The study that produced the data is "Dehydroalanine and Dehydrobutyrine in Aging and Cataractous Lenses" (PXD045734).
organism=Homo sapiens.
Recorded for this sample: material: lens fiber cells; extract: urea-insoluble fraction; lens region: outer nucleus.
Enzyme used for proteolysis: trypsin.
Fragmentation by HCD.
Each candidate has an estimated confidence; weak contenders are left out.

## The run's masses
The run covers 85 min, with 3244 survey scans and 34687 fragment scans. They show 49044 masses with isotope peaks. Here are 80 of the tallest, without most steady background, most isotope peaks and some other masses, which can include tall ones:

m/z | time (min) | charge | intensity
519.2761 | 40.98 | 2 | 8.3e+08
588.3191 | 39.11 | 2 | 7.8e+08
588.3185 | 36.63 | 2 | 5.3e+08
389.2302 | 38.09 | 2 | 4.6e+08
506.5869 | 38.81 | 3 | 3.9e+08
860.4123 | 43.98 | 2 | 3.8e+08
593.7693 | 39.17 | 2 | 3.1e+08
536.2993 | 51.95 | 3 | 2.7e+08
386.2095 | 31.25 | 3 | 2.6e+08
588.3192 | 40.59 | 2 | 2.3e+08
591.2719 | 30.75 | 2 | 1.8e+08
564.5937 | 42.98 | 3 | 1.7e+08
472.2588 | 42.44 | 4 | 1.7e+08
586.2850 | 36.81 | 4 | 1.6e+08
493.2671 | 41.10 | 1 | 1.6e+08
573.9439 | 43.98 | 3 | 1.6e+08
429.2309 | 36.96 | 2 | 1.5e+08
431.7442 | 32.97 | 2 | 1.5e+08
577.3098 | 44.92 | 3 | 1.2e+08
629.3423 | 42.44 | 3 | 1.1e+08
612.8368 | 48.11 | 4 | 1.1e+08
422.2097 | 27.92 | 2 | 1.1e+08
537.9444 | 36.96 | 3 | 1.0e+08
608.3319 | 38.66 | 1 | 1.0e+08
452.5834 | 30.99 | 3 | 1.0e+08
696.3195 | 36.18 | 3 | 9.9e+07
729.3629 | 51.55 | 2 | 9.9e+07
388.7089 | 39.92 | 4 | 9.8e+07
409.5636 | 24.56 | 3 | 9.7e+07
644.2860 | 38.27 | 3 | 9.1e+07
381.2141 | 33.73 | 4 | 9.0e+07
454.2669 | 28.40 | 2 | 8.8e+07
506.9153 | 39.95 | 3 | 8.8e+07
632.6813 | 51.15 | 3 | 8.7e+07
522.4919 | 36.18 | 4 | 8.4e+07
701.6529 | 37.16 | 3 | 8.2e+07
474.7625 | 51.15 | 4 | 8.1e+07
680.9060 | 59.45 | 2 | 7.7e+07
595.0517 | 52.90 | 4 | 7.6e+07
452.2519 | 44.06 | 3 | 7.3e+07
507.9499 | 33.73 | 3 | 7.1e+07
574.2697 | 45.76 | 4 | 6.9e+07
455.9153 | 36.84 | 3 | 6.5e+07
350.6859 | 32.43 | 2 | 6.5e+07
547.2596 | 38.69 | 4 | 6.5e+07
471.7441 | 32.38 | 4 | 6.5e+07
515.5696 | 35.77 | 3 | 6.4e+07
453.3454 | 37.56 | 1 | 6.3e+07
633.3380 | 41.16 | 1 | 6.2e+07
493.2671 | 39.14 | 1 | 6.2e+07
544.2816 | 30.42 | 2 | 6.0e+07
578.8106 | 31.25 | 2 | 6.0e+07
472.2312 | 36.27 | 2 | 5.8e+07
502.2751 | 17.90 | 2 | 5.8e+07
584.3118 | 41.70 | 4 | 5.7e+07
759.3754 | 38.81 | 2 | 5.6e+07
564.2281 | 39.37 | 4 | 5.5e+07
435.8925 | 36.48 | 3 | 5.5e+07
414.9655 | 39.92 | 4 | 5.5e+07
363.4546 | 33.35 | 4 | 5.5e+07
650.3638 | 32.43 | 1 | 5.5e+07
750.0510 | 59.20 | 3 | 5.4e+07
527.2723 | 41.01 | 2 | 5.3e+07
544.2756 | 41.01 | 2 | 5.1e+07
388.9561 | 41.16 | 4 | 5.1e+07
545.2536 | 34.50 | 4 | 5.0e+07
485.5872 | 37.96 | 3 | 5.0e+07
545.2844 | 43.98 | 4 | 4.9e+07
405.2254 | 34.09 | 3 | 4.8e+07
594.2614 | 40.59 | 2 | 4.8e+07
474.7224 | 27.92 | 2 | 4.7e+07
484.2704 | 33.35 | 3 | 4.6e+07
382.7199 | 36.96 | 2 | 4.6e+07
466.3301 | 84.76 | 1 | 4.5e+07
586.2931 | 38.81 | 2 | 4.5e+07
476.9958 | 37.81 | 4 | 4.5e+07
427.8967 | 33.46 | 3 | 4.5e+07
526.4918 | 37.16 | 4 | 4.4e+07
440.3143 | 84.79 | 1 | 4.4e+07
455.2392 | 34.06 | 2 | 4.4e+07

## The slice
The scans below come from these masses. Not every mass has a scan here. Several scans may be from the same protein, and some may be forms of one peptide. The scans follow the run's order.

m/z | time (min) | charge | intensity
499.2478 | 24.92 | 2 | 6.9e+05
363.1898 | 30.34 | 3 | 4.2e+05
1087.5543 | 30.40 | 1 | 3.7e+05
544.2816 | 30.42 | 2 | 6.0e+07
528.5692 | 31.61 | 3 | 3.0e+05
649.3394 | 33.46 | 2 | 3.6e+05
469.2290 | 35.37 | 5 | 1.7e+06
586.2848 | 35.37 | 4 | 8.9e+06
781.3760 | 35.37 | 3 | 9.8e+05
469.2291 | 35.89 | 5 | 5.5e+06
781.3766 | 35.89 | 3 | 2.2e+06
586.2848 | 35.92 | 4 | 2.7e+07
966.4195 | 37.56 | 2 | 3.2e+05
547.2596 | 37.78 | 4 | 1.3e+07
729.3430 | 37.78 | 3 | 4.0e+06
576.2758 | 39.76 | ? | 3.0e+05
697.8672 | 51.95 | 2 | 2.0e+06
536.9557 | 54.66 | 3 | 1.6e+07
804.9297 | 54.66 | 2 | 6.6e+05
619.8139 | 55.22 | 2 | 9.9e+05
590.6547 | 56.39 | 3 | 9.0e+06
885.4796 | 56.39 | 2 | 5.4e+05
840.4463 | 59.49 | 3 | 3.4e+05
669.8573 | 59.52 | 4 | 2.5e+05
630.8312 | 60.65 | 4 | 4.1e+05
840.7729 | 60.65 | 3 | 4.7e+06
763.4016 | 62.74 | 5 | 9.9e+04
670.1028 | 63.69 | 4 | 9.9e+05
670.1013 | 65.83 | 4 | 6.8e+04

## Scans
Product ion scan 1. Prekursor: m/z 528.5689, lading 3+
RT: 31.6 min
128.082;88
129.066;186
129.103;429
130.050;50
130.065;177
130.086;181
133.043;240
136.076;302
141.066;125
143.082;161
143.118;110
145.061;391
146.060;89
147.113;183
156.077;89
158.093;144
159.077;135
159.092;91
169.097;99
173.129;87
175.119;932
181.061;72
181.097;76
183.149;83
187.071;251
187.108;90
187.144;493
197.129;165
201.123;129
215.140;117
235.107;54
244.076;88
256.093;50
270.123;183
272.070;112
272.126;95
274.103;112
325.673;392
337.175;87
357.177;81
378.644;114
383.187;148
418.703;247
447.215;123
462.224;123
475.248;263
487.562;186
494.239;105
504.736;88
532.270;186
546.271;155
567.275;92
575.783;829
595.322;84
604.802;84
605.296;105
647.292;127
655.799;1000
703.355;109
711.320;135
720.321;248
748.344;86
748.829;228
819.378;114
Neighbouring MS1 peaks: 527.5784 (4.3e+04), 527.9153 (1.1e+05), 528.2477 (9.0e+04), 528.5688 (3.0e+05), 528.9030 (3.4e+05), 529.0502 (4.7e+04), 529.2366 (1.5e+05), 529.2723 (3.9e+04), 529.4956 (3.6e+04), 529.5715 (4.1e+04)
Fragment annotation: 175.119 (y1); 494.239 (y4); 325.673 (y5^2); 383.187 (y6^2); 418.703 (y7^2); 475.248 (y8^2); 532.270 (y9^2); 575.783 (y10^2); 655.799 (y11^2); 720.321 (y12^2); 748.829 (y13^2); 145.061 (b2); 274.103 (b3); 158.093 (y1-17); 748.344 (y6-17); 819.378 (y7-17); 567.275 (y10-17^2); 647.292 (y11-17^2); 711.320 (y12-18^2); 256.093 (b3-18); 159.077 (int(GE-28)); 187.071 (int(GE)); 133.043 (C(cam) immonium)
Possible sequences:
1. SGEC(+57.02)SNLADRGFDR 0.99
Source protein: Beta-crystallin B1 (CRYBB1, P53674)

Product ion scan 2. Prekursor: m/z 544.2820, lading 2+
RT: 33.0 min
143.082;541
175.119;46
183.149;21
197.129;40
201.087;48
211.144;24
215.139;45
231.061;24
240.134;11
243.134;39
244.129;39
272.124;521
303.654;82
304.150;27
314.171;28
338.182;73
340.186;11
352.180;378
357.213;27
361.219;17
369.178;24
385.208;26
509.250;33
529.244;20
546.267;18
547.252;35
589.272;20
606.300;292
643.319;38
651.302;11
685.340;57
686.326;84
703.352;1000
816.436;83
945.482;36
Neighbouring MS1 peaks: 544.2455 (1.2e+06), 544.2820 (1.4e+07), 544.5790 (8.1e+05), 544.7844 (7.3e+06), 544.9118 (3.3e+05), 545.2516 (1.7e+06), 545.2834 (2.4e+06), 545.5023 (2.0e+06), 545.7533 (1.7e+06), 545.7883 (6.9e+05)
Fragment annotation: 175.119 (y1); 338.182 (y2); 509.250 (y4); 606.300 (y5); 303.654 (y5^2); 703.352 (y6); 352.180 (y6^2); 816.436 (y7); 945.482 (y8); 143.082 (b2); 272.124 (b3); 385.208 (b4); 589.272 (y5-17); 686.326 (y6-17); 244.129 (a3); 357.213 (a4); 183.149 (int(LP-28)); 201.087 (int(AE)); 211.144 (int(LP)); 215.139 (int(EL-28)); 243.134 (int(EL)); 314.171 (int(AEL)); 340.186 (int(ELP)); 529.244 (int(PPGNY))
Possible sequences:
1. AAELPPGNYR 0.99
Source protein: Beta-crystallin B1 (CRYBB1, P53674)

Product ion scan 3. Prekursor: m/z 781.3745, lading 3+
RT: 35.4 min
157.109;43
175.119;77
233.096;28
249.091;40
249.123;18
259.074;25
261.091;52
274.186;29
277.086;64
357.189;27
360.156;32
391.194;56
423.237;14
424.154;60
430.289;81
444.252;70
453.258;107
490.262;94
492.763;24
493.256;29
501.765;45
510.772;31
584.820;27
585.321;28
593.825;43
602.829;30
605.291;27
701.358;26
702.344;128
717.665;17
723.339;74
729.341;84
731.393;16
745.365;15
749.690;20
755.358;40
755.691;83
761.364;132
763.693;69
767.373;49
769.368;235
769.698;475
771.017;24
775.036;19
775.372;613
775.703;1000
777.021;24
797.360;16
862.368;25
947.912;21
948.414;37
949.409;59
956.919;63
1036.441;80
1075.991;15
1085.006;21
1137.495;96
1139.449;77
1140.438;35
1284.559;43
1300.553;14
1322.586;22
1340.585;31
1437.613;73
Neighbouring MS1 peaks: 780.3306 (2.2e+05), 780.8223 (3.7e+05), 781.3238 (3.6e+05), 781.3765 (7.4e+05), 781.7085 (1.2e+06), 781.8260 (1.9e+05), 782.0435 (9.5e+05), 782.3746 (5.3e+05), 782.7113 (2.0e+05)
Fragment annotation: 175.119 (y1); 274.186 (y2); 430.289 (y3); 453.258 (y7^2); 510.772 (y8^2); 602.829 (y10^2); 729.341 (y19^3); 357.189 (b3); 1322.586 (b12); 1437.613 (b13); 797.360 (b14^2); 956.919 (b17^2); 157.109 (y1-18); 731.393 (y6-18); 444.252 (y7-18^2); 501.765 (y8-18^2); 593.825 (y10-18^2); 1085.006 (y19-17^2); 947.912 (b17-18^2); 948.414 (b17-17^2); 1075.991 (b19-17^2); 775.372 (prec-18^3); 775.703 (prec-17^3)
Possible sequences:
1. RAEFSGEC(+57.02)SNLADRGFDRVR 0.90
Source protein: Beta-crystallin B1 (CRYBB1, P53674)

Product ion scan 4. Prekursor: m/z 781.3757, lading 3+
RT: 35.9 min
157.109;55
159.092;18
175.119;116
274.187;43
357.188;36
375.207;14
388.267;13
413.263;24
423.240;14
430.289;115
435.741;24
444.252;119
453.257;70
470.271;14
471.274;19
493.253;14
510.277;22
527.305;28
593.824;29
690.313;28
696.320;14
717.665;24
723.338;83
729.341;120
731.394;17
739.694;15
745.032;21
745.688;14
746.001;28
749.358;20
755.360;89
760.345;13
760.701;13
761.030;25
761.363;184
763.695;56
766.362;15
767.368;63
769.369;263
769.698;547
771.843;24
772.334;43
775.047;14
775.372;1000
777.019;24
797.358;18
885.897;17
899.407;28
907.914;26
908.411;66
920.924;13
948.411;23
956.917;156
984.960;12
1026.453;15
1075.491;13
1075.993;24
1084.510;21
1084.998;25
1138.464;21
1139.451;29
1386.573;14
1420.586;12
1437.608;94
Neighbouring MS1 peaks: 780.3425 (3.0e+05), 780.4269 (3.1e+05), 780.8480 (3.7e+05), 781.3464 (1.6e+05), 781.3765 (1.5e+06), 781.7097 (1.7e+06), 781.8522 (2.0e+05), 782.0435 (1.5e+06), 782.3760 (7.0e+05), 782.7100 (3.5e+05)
Same precursor as scan 3. The peaks in common include scan 3's b13, b14^2, b17^2, y1, y2, y3, y7^2 and y19^3.
Fragment annotation: 175.119 (y1); 274.187 (y2); 430.289 (y3); 375.207 (y6^2); 453.257 (y7^2); 729.341 (y19^3); 357.188 (b3); 1138.464 (b10); 1437.608 (b13); 797.358 (b14^2); 899.407 (b16^2); 956.917 (b17^2); 1084.510 (b19^2); 157.109 (y1-18); 413.263 (y3-17); 527.305 (y4-18); 731.394 (y6-18); 444.252 (y7-18^2); 593.824 (y10-18^2); 984.960 (y17-17^2); 1084.998 (y19-17^2); 1420.586 (b13-17); 948.411 (b17-17^2); 1026.453 (b18-17^2); 1075.491 (b19-18^2); 1075.993 (b19-17^2); 775.372 (prec-18^3)
Possible sequences:
1. RAEFSGEC(+57.02)SNLADRGFDRVR 0.90
Source protein: Beta-crystallin B1 (CRYBB1, P53674)

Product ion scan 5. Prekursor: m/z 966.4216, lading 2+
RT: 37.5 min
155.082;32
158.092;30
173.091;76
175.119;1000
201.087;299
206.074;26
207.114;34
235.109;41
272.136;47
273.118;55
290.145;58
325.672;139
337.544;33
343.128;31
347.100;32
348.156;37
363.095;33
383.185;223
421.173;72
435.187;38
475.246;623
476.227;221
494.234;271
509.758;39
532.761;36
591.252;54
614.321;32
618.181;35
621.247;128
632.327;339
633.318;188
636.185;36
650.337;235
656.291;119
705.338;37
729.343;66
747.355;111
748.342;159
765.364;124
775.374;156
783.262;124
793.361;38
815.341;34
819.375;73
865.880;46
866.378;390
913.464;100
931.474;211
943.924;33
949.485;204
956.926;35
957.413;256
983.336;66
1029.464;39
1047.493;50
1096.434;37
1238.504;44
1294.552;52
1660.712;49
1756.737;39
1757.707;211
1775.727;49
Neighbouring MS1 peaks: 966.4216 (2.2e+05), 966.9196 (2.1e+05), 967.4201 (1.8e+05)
Against scan 1, this peptide measures about 348.14 Da heavier. Recurring here: that scan's y1, y4 and y8^2.
Fragment annotation: 175.119 (y1); 290.145 (y2); 494.234 (y4); 650.337 (y5); 765.364 (y6); 949.485 (y8); 475.246 (y8^2); 532.761 (y9^2); 656.291 (y11^2); 866.378 (y15^2); 201.087 (b2); 348.156 (b3); 435.187 (b4); 621.247 (b6); 983.336 (b9); 1096.434 (b10); 1757.707 (b16); 158.092 (y1-17); 272.136 (y2-18); 273.118 (y2-17); 476.227 (y4-18); 632.327 (y5-18); 633.318 (y5-17); 747.355 (y6-18); 748.342 (y6-17); 819.375 (y7-17); 931.474 (y8-18); 1047.493 (y9-17); 1294.552 (y11-17); 173.091 (a2); 957.413 (prec-18^2); 207.114 (int(FS-28)); 235.109 (int(FS)); 347.100 (int(GEC(+57.02))); 363.095 (int(C(+57.02)SN(+0.98))); 421.173 (int(EFSG))
Possible sequences:
1. AEFSGEC(+57.02)SN(+0.98)LADRGFDR 0.99
Source protein: Beta-crystallin B1 (CRYBB1, P53674)

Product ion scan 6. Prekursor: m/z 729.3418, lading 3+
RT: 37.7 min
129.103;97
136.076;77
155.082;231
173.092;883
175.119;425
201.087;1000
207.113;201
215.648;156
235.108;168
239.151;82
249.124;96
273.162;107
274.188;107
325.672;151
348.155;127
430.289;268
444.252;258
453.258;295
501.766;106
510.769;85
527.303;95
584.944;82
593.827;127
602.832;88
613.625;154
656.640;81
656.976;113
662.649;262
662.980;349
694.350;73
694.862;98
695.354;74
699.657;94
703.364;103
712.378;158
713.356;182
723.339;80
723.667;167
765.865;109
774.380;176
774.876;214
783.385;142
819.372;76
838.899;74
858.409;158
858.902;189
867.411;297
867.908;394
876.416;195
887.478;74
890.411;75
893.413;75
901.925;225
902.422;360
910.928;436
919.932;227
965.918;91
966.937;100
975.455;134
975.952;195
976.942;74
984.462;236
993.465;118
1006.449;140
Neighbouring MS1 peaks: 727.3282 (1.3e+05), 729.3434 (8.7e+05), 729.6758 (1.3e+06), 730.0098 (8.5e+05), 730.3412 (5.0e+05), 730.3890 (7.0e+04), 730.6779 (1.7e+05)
Relative to scan 3, the neutral mass is about 156.10 Da lighter. Shared peaks include scan 3's y1, y2, y3, y7^2, y8^2 and y10^2. Shifted by that mass: that scan's b3 to 201.087 (b2 here).
Fragment annotation: 175.119 (y1); 274.188 (y2); 430.289 (y3); 215.648 (y3^2); 273.162 (y4^2); 453.258 (y7^2); 510.769 (y8^2); 602.832 (y10^2); 703.364 (y12^2); 783.385 (y13^2); 876.416 (y15^2); 919.932 (y16^2); 613.625 (y16^3); 993.465 (y17^2); 662.649 (y17^3); 201.087 (b2); 348.155 (b3); 1006.449 (b18^2); 527.303 (y4-18); 444.252 (y7-18^2); 501.766 (y8-18^2); 593.827 (y10-18^2); 694.862 (y12-17^2); 774.380 (y13-18^2); 774.876 (y13-17^2); 838.899 (y14-18^2); 867.411 (y15-18^2); 867.908 (y15-17^2); 910.928 (y16-18^2); 984.462 (y17-18^2); 173.092 (a2); 723.339 (prec-18^3); 723.667 (prec-17^3); 207.113 (int(FS-28)); 235.108 (int(FS)); 662.980 (y17^3 13C)
Possible sequences:
1. AEFSGEC(+57.02)SNLADRGFDRVR 0.99
Source protein: Beta-crystallin B1 (CRYBB1, P53674)

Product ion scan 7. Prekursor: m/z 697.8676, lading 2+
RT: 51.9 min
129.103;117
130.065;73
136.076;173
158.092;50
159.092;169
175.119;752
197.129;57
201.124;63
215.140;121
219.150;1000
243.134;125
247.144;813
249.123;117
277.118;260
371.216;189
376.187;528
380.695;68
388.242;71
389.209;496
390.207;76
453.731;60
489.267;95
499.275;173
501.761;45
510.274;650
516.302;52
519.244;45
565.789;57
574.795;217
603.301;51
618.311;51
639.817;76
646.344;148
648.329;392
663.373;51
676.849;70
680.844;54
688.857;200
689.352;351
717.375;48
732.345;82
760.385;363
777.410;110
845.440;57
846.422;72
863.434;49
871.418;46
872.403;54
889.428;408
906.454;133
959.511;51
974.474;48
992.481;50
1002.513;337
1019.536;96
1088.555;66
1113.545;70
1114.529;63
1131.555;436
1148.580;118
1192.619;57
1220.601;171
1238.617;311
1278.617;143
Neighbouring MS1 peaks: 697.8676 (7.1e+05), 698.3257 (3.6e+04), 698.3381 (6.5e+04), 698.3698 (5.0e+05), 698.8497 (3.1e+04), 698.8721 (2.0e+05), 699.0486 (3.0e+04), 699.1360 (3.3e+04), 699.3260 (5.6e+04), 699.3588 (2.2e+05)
Fragment annotation: 175.119 (y1); 388.242 (y3); 516.302 (y4); 663.373 (y5); 777.410 (y6); 389.209 (y6^2); 906.454 (y7); 453.731 (y7^2); 1019.536 (y8); 510.274 (y8^2); 1148.580 (y9); 574.795 (y9^2); 648.329 (y10^2); 247.144 (b2); 376.187 (b3); 489.267 (b4); 618.311 (b5); 1220.601 (b10); 158.092 (y1-17); 371.216 (y3-17); 499.275 (y4-17); 646.344 (y5-17); 760.385 (y6-17); 380.695 (y6-17^2); 889.428 (y7-17); 1002.513 (y8-17); 501.761 (y8-17^2); 1131.555 (y9-17); 565.789 (y9-18^2); 1278.617 (y10-17); 639.817 (y10-17^2); 219.150 (a2); 1192.619 (a10); 688.857 (prec-18^2); 689.352 (prec-17^2); 215.140 (int(EL-28)); 243.134 (int(EL)); 249.123 (int(FE-28)); 277.118 (int(FE)); 519.244 (int(FELE))
Possible sequences:
1. VFELENFQGRR 0.99
Source protein: Beta-crystallin B1 (CRYBB1, P53674)

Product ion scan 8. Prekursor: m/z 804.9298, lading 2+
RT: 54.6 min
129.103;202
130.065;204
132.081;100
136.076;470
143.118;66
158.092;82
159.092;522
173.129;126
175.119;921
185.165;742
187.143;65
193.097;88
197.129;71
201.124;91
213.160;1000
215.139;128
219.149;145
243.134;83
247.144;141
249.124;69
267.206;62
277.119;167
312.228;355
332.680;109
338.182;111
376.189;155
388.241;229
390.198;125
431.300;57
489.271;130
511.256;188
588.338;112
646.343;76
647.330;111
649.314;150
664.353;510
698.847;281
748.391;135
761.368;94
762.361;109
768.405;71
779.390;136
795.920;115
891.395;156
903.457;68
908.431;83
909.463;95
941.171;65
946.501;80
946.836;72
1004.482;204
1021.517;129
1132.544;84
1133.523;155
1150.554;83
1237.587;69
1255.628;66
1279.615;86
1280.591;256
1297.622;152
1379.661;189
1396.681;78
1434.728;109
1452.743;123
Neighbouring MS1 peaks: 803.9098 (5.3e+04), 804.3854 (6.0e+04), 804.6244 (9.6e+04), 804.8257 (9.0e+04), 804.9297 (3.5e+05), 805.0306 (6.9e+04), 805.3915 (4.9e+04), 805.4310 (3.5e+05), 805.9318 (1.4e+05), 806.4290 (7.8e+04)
Compared with scan 7, this peptide measures about 214.12 Da heavier. Recurring here: scan 7's y1 and y3. Moved by the same mass: that scan's b10 to 1434.728 (b12 here).
Fragment annotation: 175.119 (y1); 388.241 (y3); 664.353 (y5); 779.390 (y6); 390.198 (y6^2); 908.431 (y7); 1021.517 (y8); 511.256 (y8^2); 1150.554 (y9); 1297.622 (y10); 649.314 (y10^2); 1396.681 (y11); 698.847 (y11^2); 748.391 (y12^2); 213.160 (b2); 312.228 (b3); 588.338 (b5); 1434.728 (b12); 158.092 (y1-17); 647.330 (y5-17); 762.361 (y6-17); 891.395 (y7-17); 1004.482 (y8-17); 1132.544 (y9-18); 1133.523 (y9-17); 1279.615 (y10-18); 1280.591 (y10-17); 1379.661 (y11-17); 185.165 (a2); 795.920 (prec-18^2); 215.139 (int(EL-28)); 219.149 (int(VF-28)); 243.134 (int(EL)); 247.144 (int(VF)); 249.124 (int(FE-28)); 277.119 (int(FE)); 376.189 (int(VFE)); 489.271 (int(VFEL))
Possible sequences:
1. LVVFELEN(+0.98)FQ(+0.98)GRR 0.99
Source protein: Beta-crystallin B1 (CRYBB1, P53674)

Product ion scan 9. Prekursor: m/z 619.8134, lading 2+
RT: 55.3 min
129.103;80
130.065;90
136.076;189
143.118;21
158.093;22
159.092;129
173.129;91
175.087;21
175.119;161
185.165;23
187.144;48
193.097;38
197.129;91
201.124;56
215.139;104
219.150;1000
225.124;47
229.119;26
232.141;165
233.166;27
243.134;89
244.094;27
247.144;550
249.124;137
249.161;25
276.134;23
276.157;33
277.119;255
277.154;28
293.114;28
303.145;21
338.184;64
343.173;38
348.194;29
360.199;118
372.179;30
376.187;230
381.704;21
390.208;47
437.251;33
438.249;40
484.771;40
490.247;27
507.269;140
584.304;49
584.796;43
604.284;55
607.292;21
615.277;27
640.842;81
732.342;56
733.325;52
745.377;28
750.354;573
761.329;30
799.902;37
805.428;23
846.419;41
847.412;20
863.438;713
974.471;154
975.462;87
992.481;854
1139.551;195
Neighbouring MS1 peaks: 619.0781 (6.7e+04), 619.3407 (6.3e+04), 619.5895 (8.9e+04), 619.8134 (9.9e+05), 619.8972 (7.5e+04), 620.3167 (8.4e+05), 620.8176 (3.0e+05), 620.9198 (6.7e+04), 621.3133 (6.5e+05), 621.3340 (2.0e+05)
Compared with scan 7, the neutral mass is about 156.11 Da lighter. Recurring here: that scan's b2, b3 and y1. Moved by the same mass: that scan's y3 to 232.141 (y2 here), y4 to 360.199 (y3 here), y5 to 507.269 (y4 here), y7 to 750.354 (y6 here), y8 to 863.438 (y7 here).
Fragment annotation: 175.119 (y1); 232.141 (y2); 360.199 (y3); 507.269 (y4); 750.354 (y6); 863.438 (y7); 992.481 (y8); 1139.551 (y9); 247.144 (b2); 376.187 (b3); 158.093 (y1-17); 343.173 (y3-17); 604.284 (y5-17); 733.325 (y6-17); 846.419 (y7-17); 974.471 (y8-18); 975.462 (y8-17); 219.150 (a2); 348.194 (a3); 215.139 (int(EL-28)); 225.124 (int(EL-18)); 243.134 (int(EL)); 244.094 (int(EN)); 249.124 (int(FE-28)); 276.134 (int(FQ)); 277.119 (int(FE)); 372.179 (int(ELE))
Possible sequences:
1. VFELENFQGR 0.99
Source protein: Beta-crystallin B1 (CRYBB1, P53674)

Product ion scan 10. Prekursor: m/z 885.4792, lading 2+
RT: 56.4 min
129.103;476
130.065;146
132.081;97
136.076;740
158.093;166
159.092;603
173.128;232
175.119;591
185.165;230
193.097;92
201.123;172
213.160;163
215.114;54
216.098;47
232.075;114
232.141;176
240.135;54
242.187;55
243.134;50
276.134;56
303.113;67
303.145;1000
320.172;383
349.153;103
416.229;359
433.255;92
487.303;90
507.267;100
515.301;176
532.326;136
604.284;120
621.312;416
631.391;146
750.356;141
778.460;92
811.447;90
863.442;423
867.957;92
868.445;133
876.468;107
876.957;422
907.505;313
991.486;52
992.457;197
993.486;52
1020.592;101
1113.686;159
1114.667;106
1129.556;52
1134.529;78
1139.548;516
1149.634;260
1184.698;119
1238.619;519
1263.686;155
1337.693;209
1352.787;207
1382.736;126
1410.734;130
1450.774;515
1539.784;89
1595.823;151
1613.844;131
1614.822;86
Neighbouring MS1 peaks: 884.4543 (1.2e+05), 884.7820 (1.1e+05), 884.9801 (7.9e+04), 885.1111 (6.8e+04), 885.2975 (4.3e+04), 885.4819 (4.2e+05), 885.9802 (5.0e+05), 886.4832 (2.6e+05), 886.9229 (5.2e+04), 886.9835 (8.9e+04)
Relative to scan 9, this peptide measures about 531.33 Da heavier. Shared peaks include that scan's y1, y2, y4, y6, y7 and y9. Shifted by that mass: scan 9's b2 to 778.460 (b6 here), b3 to 907.505 (b7 here).
Fragment annotation: 175.119 (y1); 232.141 (y2); 507.267 (y4); 621.312 (y5); 750.356 (y6); 863.442 (y7); 1139.548 (y9); 1238.619 (y10); 1337.693 (y11); 1450.774 (y12); 320.172 (b2); 433.255 (b3); 532.326 (b4); 631.391 (b5); 778.460 (b6); 907.505 (b7); 1020.592 (b8); 1149.634 (b9); 1263.686 (b10); 1410.734 (b11); 1595.823 (b13); 158.093 (y1-17); 215.114 (y2-17); 604.284 (y5-17); 303.145 (b2-17); 416.229 (b3-17); 515.301 (b4-17); 876.468 (prec-18^2); 876.957 (prec-17^2); 185.165 (int(LV-28)); 213.160 (int(LV)); 243.134 (int(EL)); 276.134 (int(FQ)); 136.076 (Y immonium)
Possible sequences:
1. YRLVVFELENFQGR 0.99
Source protein: Beta-crystallin B1 (CRYBB1, P53674)

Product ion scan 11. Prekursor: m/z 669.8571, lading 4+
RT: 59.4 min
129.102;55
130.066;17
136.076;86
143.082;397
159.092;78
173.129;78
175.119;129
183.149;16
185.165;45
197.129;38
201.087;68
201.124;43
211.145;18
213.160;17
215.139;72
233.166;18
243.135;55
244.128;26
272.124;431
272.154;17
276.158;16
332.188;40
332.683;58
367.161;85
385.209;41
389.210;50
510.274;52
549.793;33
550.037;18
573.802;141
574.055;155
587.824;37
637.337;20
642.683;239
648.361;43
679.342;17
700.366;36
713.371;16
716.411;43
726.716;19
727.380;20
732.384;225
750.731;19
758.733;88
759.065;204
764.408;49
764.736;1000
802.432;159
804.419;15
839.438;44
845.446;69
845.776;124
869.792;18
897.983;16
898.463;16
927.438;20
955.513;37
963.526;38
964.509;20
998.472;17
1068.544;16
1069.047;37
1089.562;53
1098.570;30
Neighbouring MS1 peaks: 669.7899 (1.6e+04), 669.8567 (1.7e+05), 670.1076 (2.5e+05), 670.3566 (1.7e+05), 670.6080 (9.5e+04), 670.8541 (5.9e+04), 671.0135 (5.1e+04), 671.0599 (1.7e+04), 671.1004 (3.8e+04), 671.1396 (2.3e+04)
Fragment annotation: 175.119 (y1); 332.188 (y5^2); 389.210 (y6^2); 510.274 (y8^2); 963.526 (y15^2); 642.683 (y15^3); 143.082 (b2); 272.124 (b3); 385.209 (b4); 244.128 (a3); 136.076 (Y immonium)
Possible sequences:
1. AAELPPGNYRLVVFELENFQGRR isolated at M+1 0.60
2. AAELPPGN(+0.98)YRLVVFELENFQGRR 0.25
Source protein: Beta-crystallin B1 (CRYBB1, P53674)

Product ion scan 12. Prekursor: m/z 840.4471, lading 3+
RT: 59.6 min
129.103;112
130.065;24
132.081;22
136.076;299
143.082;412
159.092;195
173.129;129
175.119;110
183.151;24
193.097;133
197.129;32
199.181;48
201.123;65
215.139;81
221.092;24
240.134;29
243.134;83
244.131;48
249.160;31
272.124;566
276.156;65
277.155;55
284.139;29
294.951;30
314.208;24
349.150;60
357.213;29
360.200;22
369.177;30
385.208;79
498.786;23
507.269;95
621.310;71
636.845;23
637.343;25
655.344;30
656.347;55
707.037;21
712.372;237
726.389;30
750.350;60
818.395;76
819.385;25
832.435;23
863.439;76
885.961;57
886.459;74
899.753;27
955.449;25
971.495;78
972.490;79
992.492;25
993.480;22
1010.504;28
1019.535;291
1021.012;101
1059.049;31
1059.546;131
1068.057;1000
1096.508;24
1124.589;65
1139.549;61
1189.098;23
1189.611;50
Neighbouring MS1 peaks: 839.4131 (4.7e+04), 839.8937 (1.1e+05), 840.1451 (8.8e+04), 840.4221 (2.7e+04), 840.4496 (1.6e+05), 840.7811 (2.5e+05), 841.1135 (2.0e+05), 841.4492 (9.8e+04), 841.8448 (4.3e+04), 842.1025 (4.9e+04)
Compared with scan 10, this peptide measures about 749.38 Da heavier. Shared peaks include scan 10's y1, y4, y5, y6, y7 and y9.
Fragment annotation: 175.119 (y1); 360.200 (y3); 507.269 (y4); 621.310 (y5); 750.350 (y6); 863.439 (y7); 1139.549 (y9); 1019.535 (y17^2); 1068.057 (y18^2); 143.082 (b2); 272.124 (b3); 385.208 (b4); 1059.049 (y18-18^2); 1059.546 (y18-17^2); 244.131 (a3); 357.213 (a4); 215.139 (int(EL-28)); 243.134 (int(EL)); 136.076 (Y immonium)
Possible sequences:
1. AAELPPGNYRLVVFELENFQGR 0.98
Source protein: Beta-crystallin B1 (CRYBB1, P53674)

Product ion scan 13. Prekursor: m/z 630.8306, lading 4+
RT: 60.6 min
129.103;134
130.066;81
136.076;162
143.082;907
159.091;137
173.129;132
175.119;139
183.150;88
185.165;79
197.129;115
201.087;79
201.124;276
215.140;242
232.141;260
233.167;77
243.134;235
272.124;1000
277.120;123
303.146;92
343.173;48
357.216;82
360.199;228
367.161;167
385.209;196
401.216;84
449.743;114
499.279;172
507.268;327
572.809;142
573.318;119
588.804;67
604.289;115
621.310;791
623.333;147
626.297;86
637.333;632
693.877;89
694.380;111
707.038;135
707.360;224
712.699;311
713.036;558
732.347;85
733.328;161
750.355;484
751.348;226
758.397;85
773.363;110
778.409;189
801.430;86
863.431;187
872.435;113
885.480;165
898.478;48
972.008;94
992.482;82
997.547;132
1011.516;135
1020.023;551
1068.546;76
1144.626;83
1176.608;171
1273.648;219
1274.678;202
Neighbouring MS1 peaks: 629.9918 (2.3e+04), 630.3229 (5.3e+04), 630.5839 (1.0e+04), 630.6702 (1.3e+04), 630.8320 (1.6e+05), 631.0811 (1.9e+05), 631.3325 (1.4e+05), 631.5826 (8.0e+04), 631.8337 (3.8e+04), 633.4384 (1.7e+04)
Against scan 12, the neutral mass is about 0.97 Da heavier. Shared peaks include scan 12's b3, b4, y1, y3, y4, y5, y6 and y7. Moved by the same mass, divided by the ion's charge: scan 12's y17^2 to 1020.023, y18^2 to 1068.546.
Fragment annotation: 175.119 (y1); 232.141 (y2); 360.199 (y3); 507.268 (y4); 621.310 (y5); 750.355 (y6); 863.431 (y7); 992.482 (y8); 1020.023 (y17^2); 1068.546 (y18^2); 712.699 (y18^3); 143.082 (b2); 272.124 (b3); 385.209 (b4); 343.173 (y3-17); 604.289 (y5-17); 732.347 (y6-18); 733.328 (y6-17); 1011.516 (y17-17^2); 357.216 (a4); 201.087 (int(AE)); 215.140 (int(EL-28)); 243.134 (int(EL)); 277.120 (int(FE)); 367.161 (int(PPGN(+0.98))); 136.076 (Y immonium); 713.036 (y18^3 13C)
Possible sequences:
1. AAELPPGN(+0.98)YRLVVFELENFQGR 0.95
Source protein: Beta-crystallin B1 (CRYBB1, P53674)

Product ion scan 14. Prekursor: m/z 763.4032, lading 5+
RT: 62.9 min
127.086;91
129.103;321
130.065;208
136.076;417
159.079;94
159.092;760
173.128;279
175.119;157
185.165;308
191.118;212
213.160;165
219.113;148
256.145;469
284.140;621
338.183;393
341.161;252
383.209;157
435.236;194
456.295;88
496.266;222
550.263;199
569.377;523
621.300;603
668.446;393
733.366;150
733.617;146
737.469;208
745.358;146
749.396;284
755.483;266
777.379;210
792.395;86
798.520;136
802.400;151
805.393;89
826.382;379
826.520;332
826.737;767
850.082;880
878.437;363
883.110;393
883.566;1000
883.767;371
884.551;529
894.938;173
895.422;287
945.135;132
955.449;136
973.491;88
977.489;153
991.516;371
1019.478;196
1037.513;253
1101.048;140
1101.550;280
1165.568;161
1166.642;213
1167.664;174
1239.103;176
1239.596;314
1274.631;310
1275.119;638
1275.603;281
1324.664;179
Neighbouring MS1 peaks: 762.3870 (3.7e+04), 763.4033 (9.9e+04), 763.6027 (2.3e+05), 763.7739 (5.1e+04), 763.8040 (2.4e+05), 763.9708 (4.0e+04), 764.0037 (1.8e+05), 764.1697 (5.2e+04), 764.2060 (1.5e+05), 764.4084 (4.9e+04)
Fragment annotation: 175.119 (y1); 435.236 (y3); 621.300 (y5); 749.396 (y6); 878.437 (y7); 991.516 (y8); 496.266 (y8^2); 1101.048 (y18^2); 1165.568 (y19^2); 777.379 (y19^3); 1239.103 (y20^2); 1274.631 (y21^2); 850.082 (y21^3); 883.110 (y22^3); 945.135 (y23^3); 977.489 (y24^3); 456.295 (b4); 569.377 (b5); 668.446 (b6); 755.483 (b7); 826.520 (b8); 737.469 (b7-18); 798.520 (a8); 159.079 (int(SA)); 185.165 (int(IV-28)); 191.118 (int(AF-28)); 213.160 (int(IV)); 219.113 (int(AF)); 256.145 (int(PW-28)); 284.140 (int(PW)); 341.161 (int(GPW)); 383.209 (int(PWV)); 136.076 (Y immonium); 159.092 (W immonium); 1101.550 (y18^2 13C); 1239.596 (y20^2 13C)
Possible sequences:
1. VRSIIVSAGPWVAFEQSNFRGEMFILEKGEYPR 0.99
Source protein: Beta-crystallin B1 (CRYBB1, P53674)

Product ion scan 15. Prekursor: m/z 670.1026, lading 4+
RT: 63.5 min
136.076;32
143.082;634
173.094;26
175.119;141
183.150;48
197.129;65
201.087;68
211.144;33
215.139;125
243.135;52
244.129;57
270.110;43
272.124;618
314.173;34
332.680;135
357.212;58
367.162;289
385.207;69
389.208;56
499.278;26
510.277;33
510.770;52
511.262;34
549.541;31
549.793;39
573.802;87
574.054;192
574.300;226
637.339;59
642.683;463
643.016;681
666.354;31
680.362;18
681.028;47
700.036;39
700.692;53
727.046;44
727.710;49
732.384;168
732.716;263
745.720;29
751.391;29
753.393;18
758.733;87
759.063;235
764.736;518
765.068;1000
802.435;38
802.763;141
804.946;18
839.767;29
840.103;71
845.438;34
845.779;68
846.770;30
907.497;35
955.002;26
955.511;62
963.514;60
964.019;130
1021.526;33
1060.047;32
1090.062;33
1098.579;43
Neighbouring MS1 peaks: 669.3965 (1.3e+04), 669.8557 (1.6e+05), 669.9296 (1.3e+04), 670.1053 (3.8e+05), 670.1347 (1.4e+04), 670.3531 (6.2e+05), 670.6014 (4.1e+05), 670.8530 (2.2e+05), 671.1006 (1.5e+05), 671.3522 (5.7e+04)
Fragment annotation: 175.119 (y1); 332.680 (y5^2); 510.770 (y8^2); 964.019 (y15^2); 643.016 (y15^3); 1021.526 (y16^2); 1098.579 (y18^2); 732.716 (y18^3); 765.068 (y19^3); 802.763 (y20^3); 845.779 (y21^3); 143.082 (b2); 272.124 (b3); 385.207 (b4); 499.278 (y4-18); 955.002 (y15-18^2); 955.511 (y15-17^2); 1090.062 (y18-17^2); 244.129 (a3); 173.094 (int(AE-28)); 183.150 (int(LP-28)); 201.087 (int(AE)); 211.144 (int(LP)); 215.139 (int(EL-28)); 243.135 (int(EL)); 270.110 (int(PGN(+0.98))); 314.173 (int(AEL)); 367.162 (int(PPGN(+0.98))); 136.076 (Y immonium)
Possible sequences:
1. AAELPPGN(+0.98)YRLVVFELENFQ(+0.98)GRR 0.35
2. AAELPPGN(+0.98)YRLVVFELEN(+0.98)FQGRR 0.35
Localization is not certain.
Source protein: Beta-crystallin B1 (CRYBB1, P53674), if the peptide is right

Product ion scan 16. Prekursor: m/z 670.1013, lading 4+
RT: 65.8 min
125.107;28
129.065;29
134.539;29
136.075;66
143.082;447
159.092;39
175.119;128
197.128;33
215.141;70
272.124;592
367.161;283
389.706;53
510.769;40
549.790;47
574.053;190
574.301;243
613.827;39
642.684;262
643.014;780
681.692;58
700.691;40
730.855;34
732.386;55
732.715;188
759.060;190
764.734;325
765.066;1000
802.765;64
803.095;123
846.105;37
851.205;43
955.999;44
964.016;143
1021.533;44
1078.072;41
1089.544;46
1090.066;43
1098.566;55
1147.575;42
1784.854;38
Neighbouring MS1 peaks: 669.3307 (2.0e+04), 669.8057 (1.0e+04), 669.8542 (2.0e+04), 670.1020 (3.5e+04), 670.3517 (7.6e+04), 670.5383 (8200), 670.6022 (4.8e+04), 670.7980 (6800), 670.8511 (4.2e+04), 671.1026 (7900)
Fragment annotation: 175.119 (y1); 389.706 (y6^2); 510.769 (y8^2); 964.016 (y15^2); 643.014 (y15^3); 1021.533 (y16^2); 1098.566 (y18^2); 732.715 (y18^3); 765.066 (y19^3); 802.765 (y20^3); 143.082 (b2); 272.124 (b3); 1090.066 (y18-17^2); 367.161 (int(PPGN(+0.98))); 136.075 (Y immonium); 803.095 (y20^3 13C)
Possible sequences:
1. AAELPPGN(+0.98)YRLVVFELEN(+0.98)FQGRR 0.45
2. AAELPPGN(+0.98)YRLVVFELENFQ(+0.98)GRR 0.45
Localization is not certain.
Source protein: Beta-crystallin B1 (CRYBB1, P53674)

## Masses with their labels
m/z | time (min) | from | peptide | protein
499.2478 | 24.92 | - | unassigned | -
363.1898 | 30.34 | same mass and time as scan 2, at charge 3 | AAELPPGNYR | CRYBB1
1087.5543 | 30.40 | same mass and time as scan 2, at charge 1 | AAELPPGNYR | CRYBB1
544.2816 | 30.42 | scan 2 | AAELPPGNYR | CRYBB1
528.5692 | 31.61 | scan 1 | SGEC(+57.02)SNLADRGFDR | CRYBB1
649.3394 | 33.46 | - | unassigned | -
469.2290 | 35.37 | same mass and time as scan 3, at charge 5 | RAEFSGEC(+57.02)SNLADRGFDRVR | CRYBB1
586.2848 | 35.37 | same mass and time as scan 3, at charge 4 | RAEFSGEC(+57.02)SNLADRGFDRVR | CRYBB1
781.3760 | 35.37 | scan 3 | RAEFSGEC(+57.02)SNLADRGFDRVR | CRYBB1
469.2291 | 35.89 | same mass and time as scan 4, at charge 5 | RAEFSGEC(+57.02)SNLADRGFDRVR | CRYBB1
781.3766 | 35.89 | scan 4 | RAEFSGEC(+57.02)SNLADRGFDRVR | CRYBB1
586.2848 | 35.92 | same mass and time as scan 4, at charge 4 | RAEFSGEC(+57.02)SNLADRGFDRVR | CRYBB1
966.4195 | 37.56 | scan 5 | AEFSGEC(+57.02)SN(+0.98)LADRGFDR | CRYBB1
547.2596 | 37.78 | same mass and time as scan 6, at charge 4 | AEFSGEC(+57.02)SNLADRGFDRVR | CRYBB1
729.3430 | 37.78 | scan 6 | AEFSGEC(+57.02)SNLADRGFDRVR | CRYBB1
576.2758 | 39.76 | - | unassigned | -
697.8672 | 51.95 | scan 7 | VFELENFQGRR | CRYBB1
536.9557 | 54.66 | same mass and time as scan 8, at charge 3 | LVVFELEN(+0.98)FQ(+0.98)GRR | CRYBB1
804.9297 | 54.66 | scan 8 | LVVFELEN(+0.98)FQ(+0.98)GRR | CRYBB1
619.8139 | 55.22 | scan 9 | VFELENFQGR | CRYBB1
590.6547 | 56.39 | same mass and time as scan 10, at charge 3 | YRLVVFELENFQGR | CRYBB1
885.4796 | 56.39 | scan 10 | YRLVVFELENFQGR | CRYBB1
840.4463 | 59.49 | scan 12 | AAELPPGNYRLVVFELENFQGR | CRYBB1
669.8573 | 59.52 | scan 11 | AAELPPGNYRLVVFELENFQGRR isolated at M+1 (modification uncertain) | CRYBB1
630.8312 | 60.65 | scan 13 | AAELPPGN(+0.98)YRLVVFELENFQGR | CRYBB1
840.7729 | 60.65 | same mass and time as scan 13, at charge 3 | AAELPPGN(+0.98)YRLVVFELENFQGR | CRYBB1
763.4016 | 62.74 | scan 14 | VRSIIVSAGPWVAFEQSNFRGEMFILEKGEYPR | CRYBB1
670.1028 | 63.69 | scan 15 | AAELPPGN(+0.98)YRLVVFELENFQ(+0.98)GRR (only a guess) | CRYBB1, if the peptide is right
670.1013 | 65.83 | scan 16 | AAELPPGN(+0.98)YRLVVFELEN(+0.98)FQGRR (site uncertain) | CRYBB1

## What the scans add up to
- Scans 1, 2, 3, 4, 5, 6, 7, 8, 9, 10, 11, 12, 13, 14 and 16: 12 peptides of Beta-crystallin B1 (CRYBB1, P53674). These scans cover residues 51-123 of its 252 residues. Scan 15 may belong here too.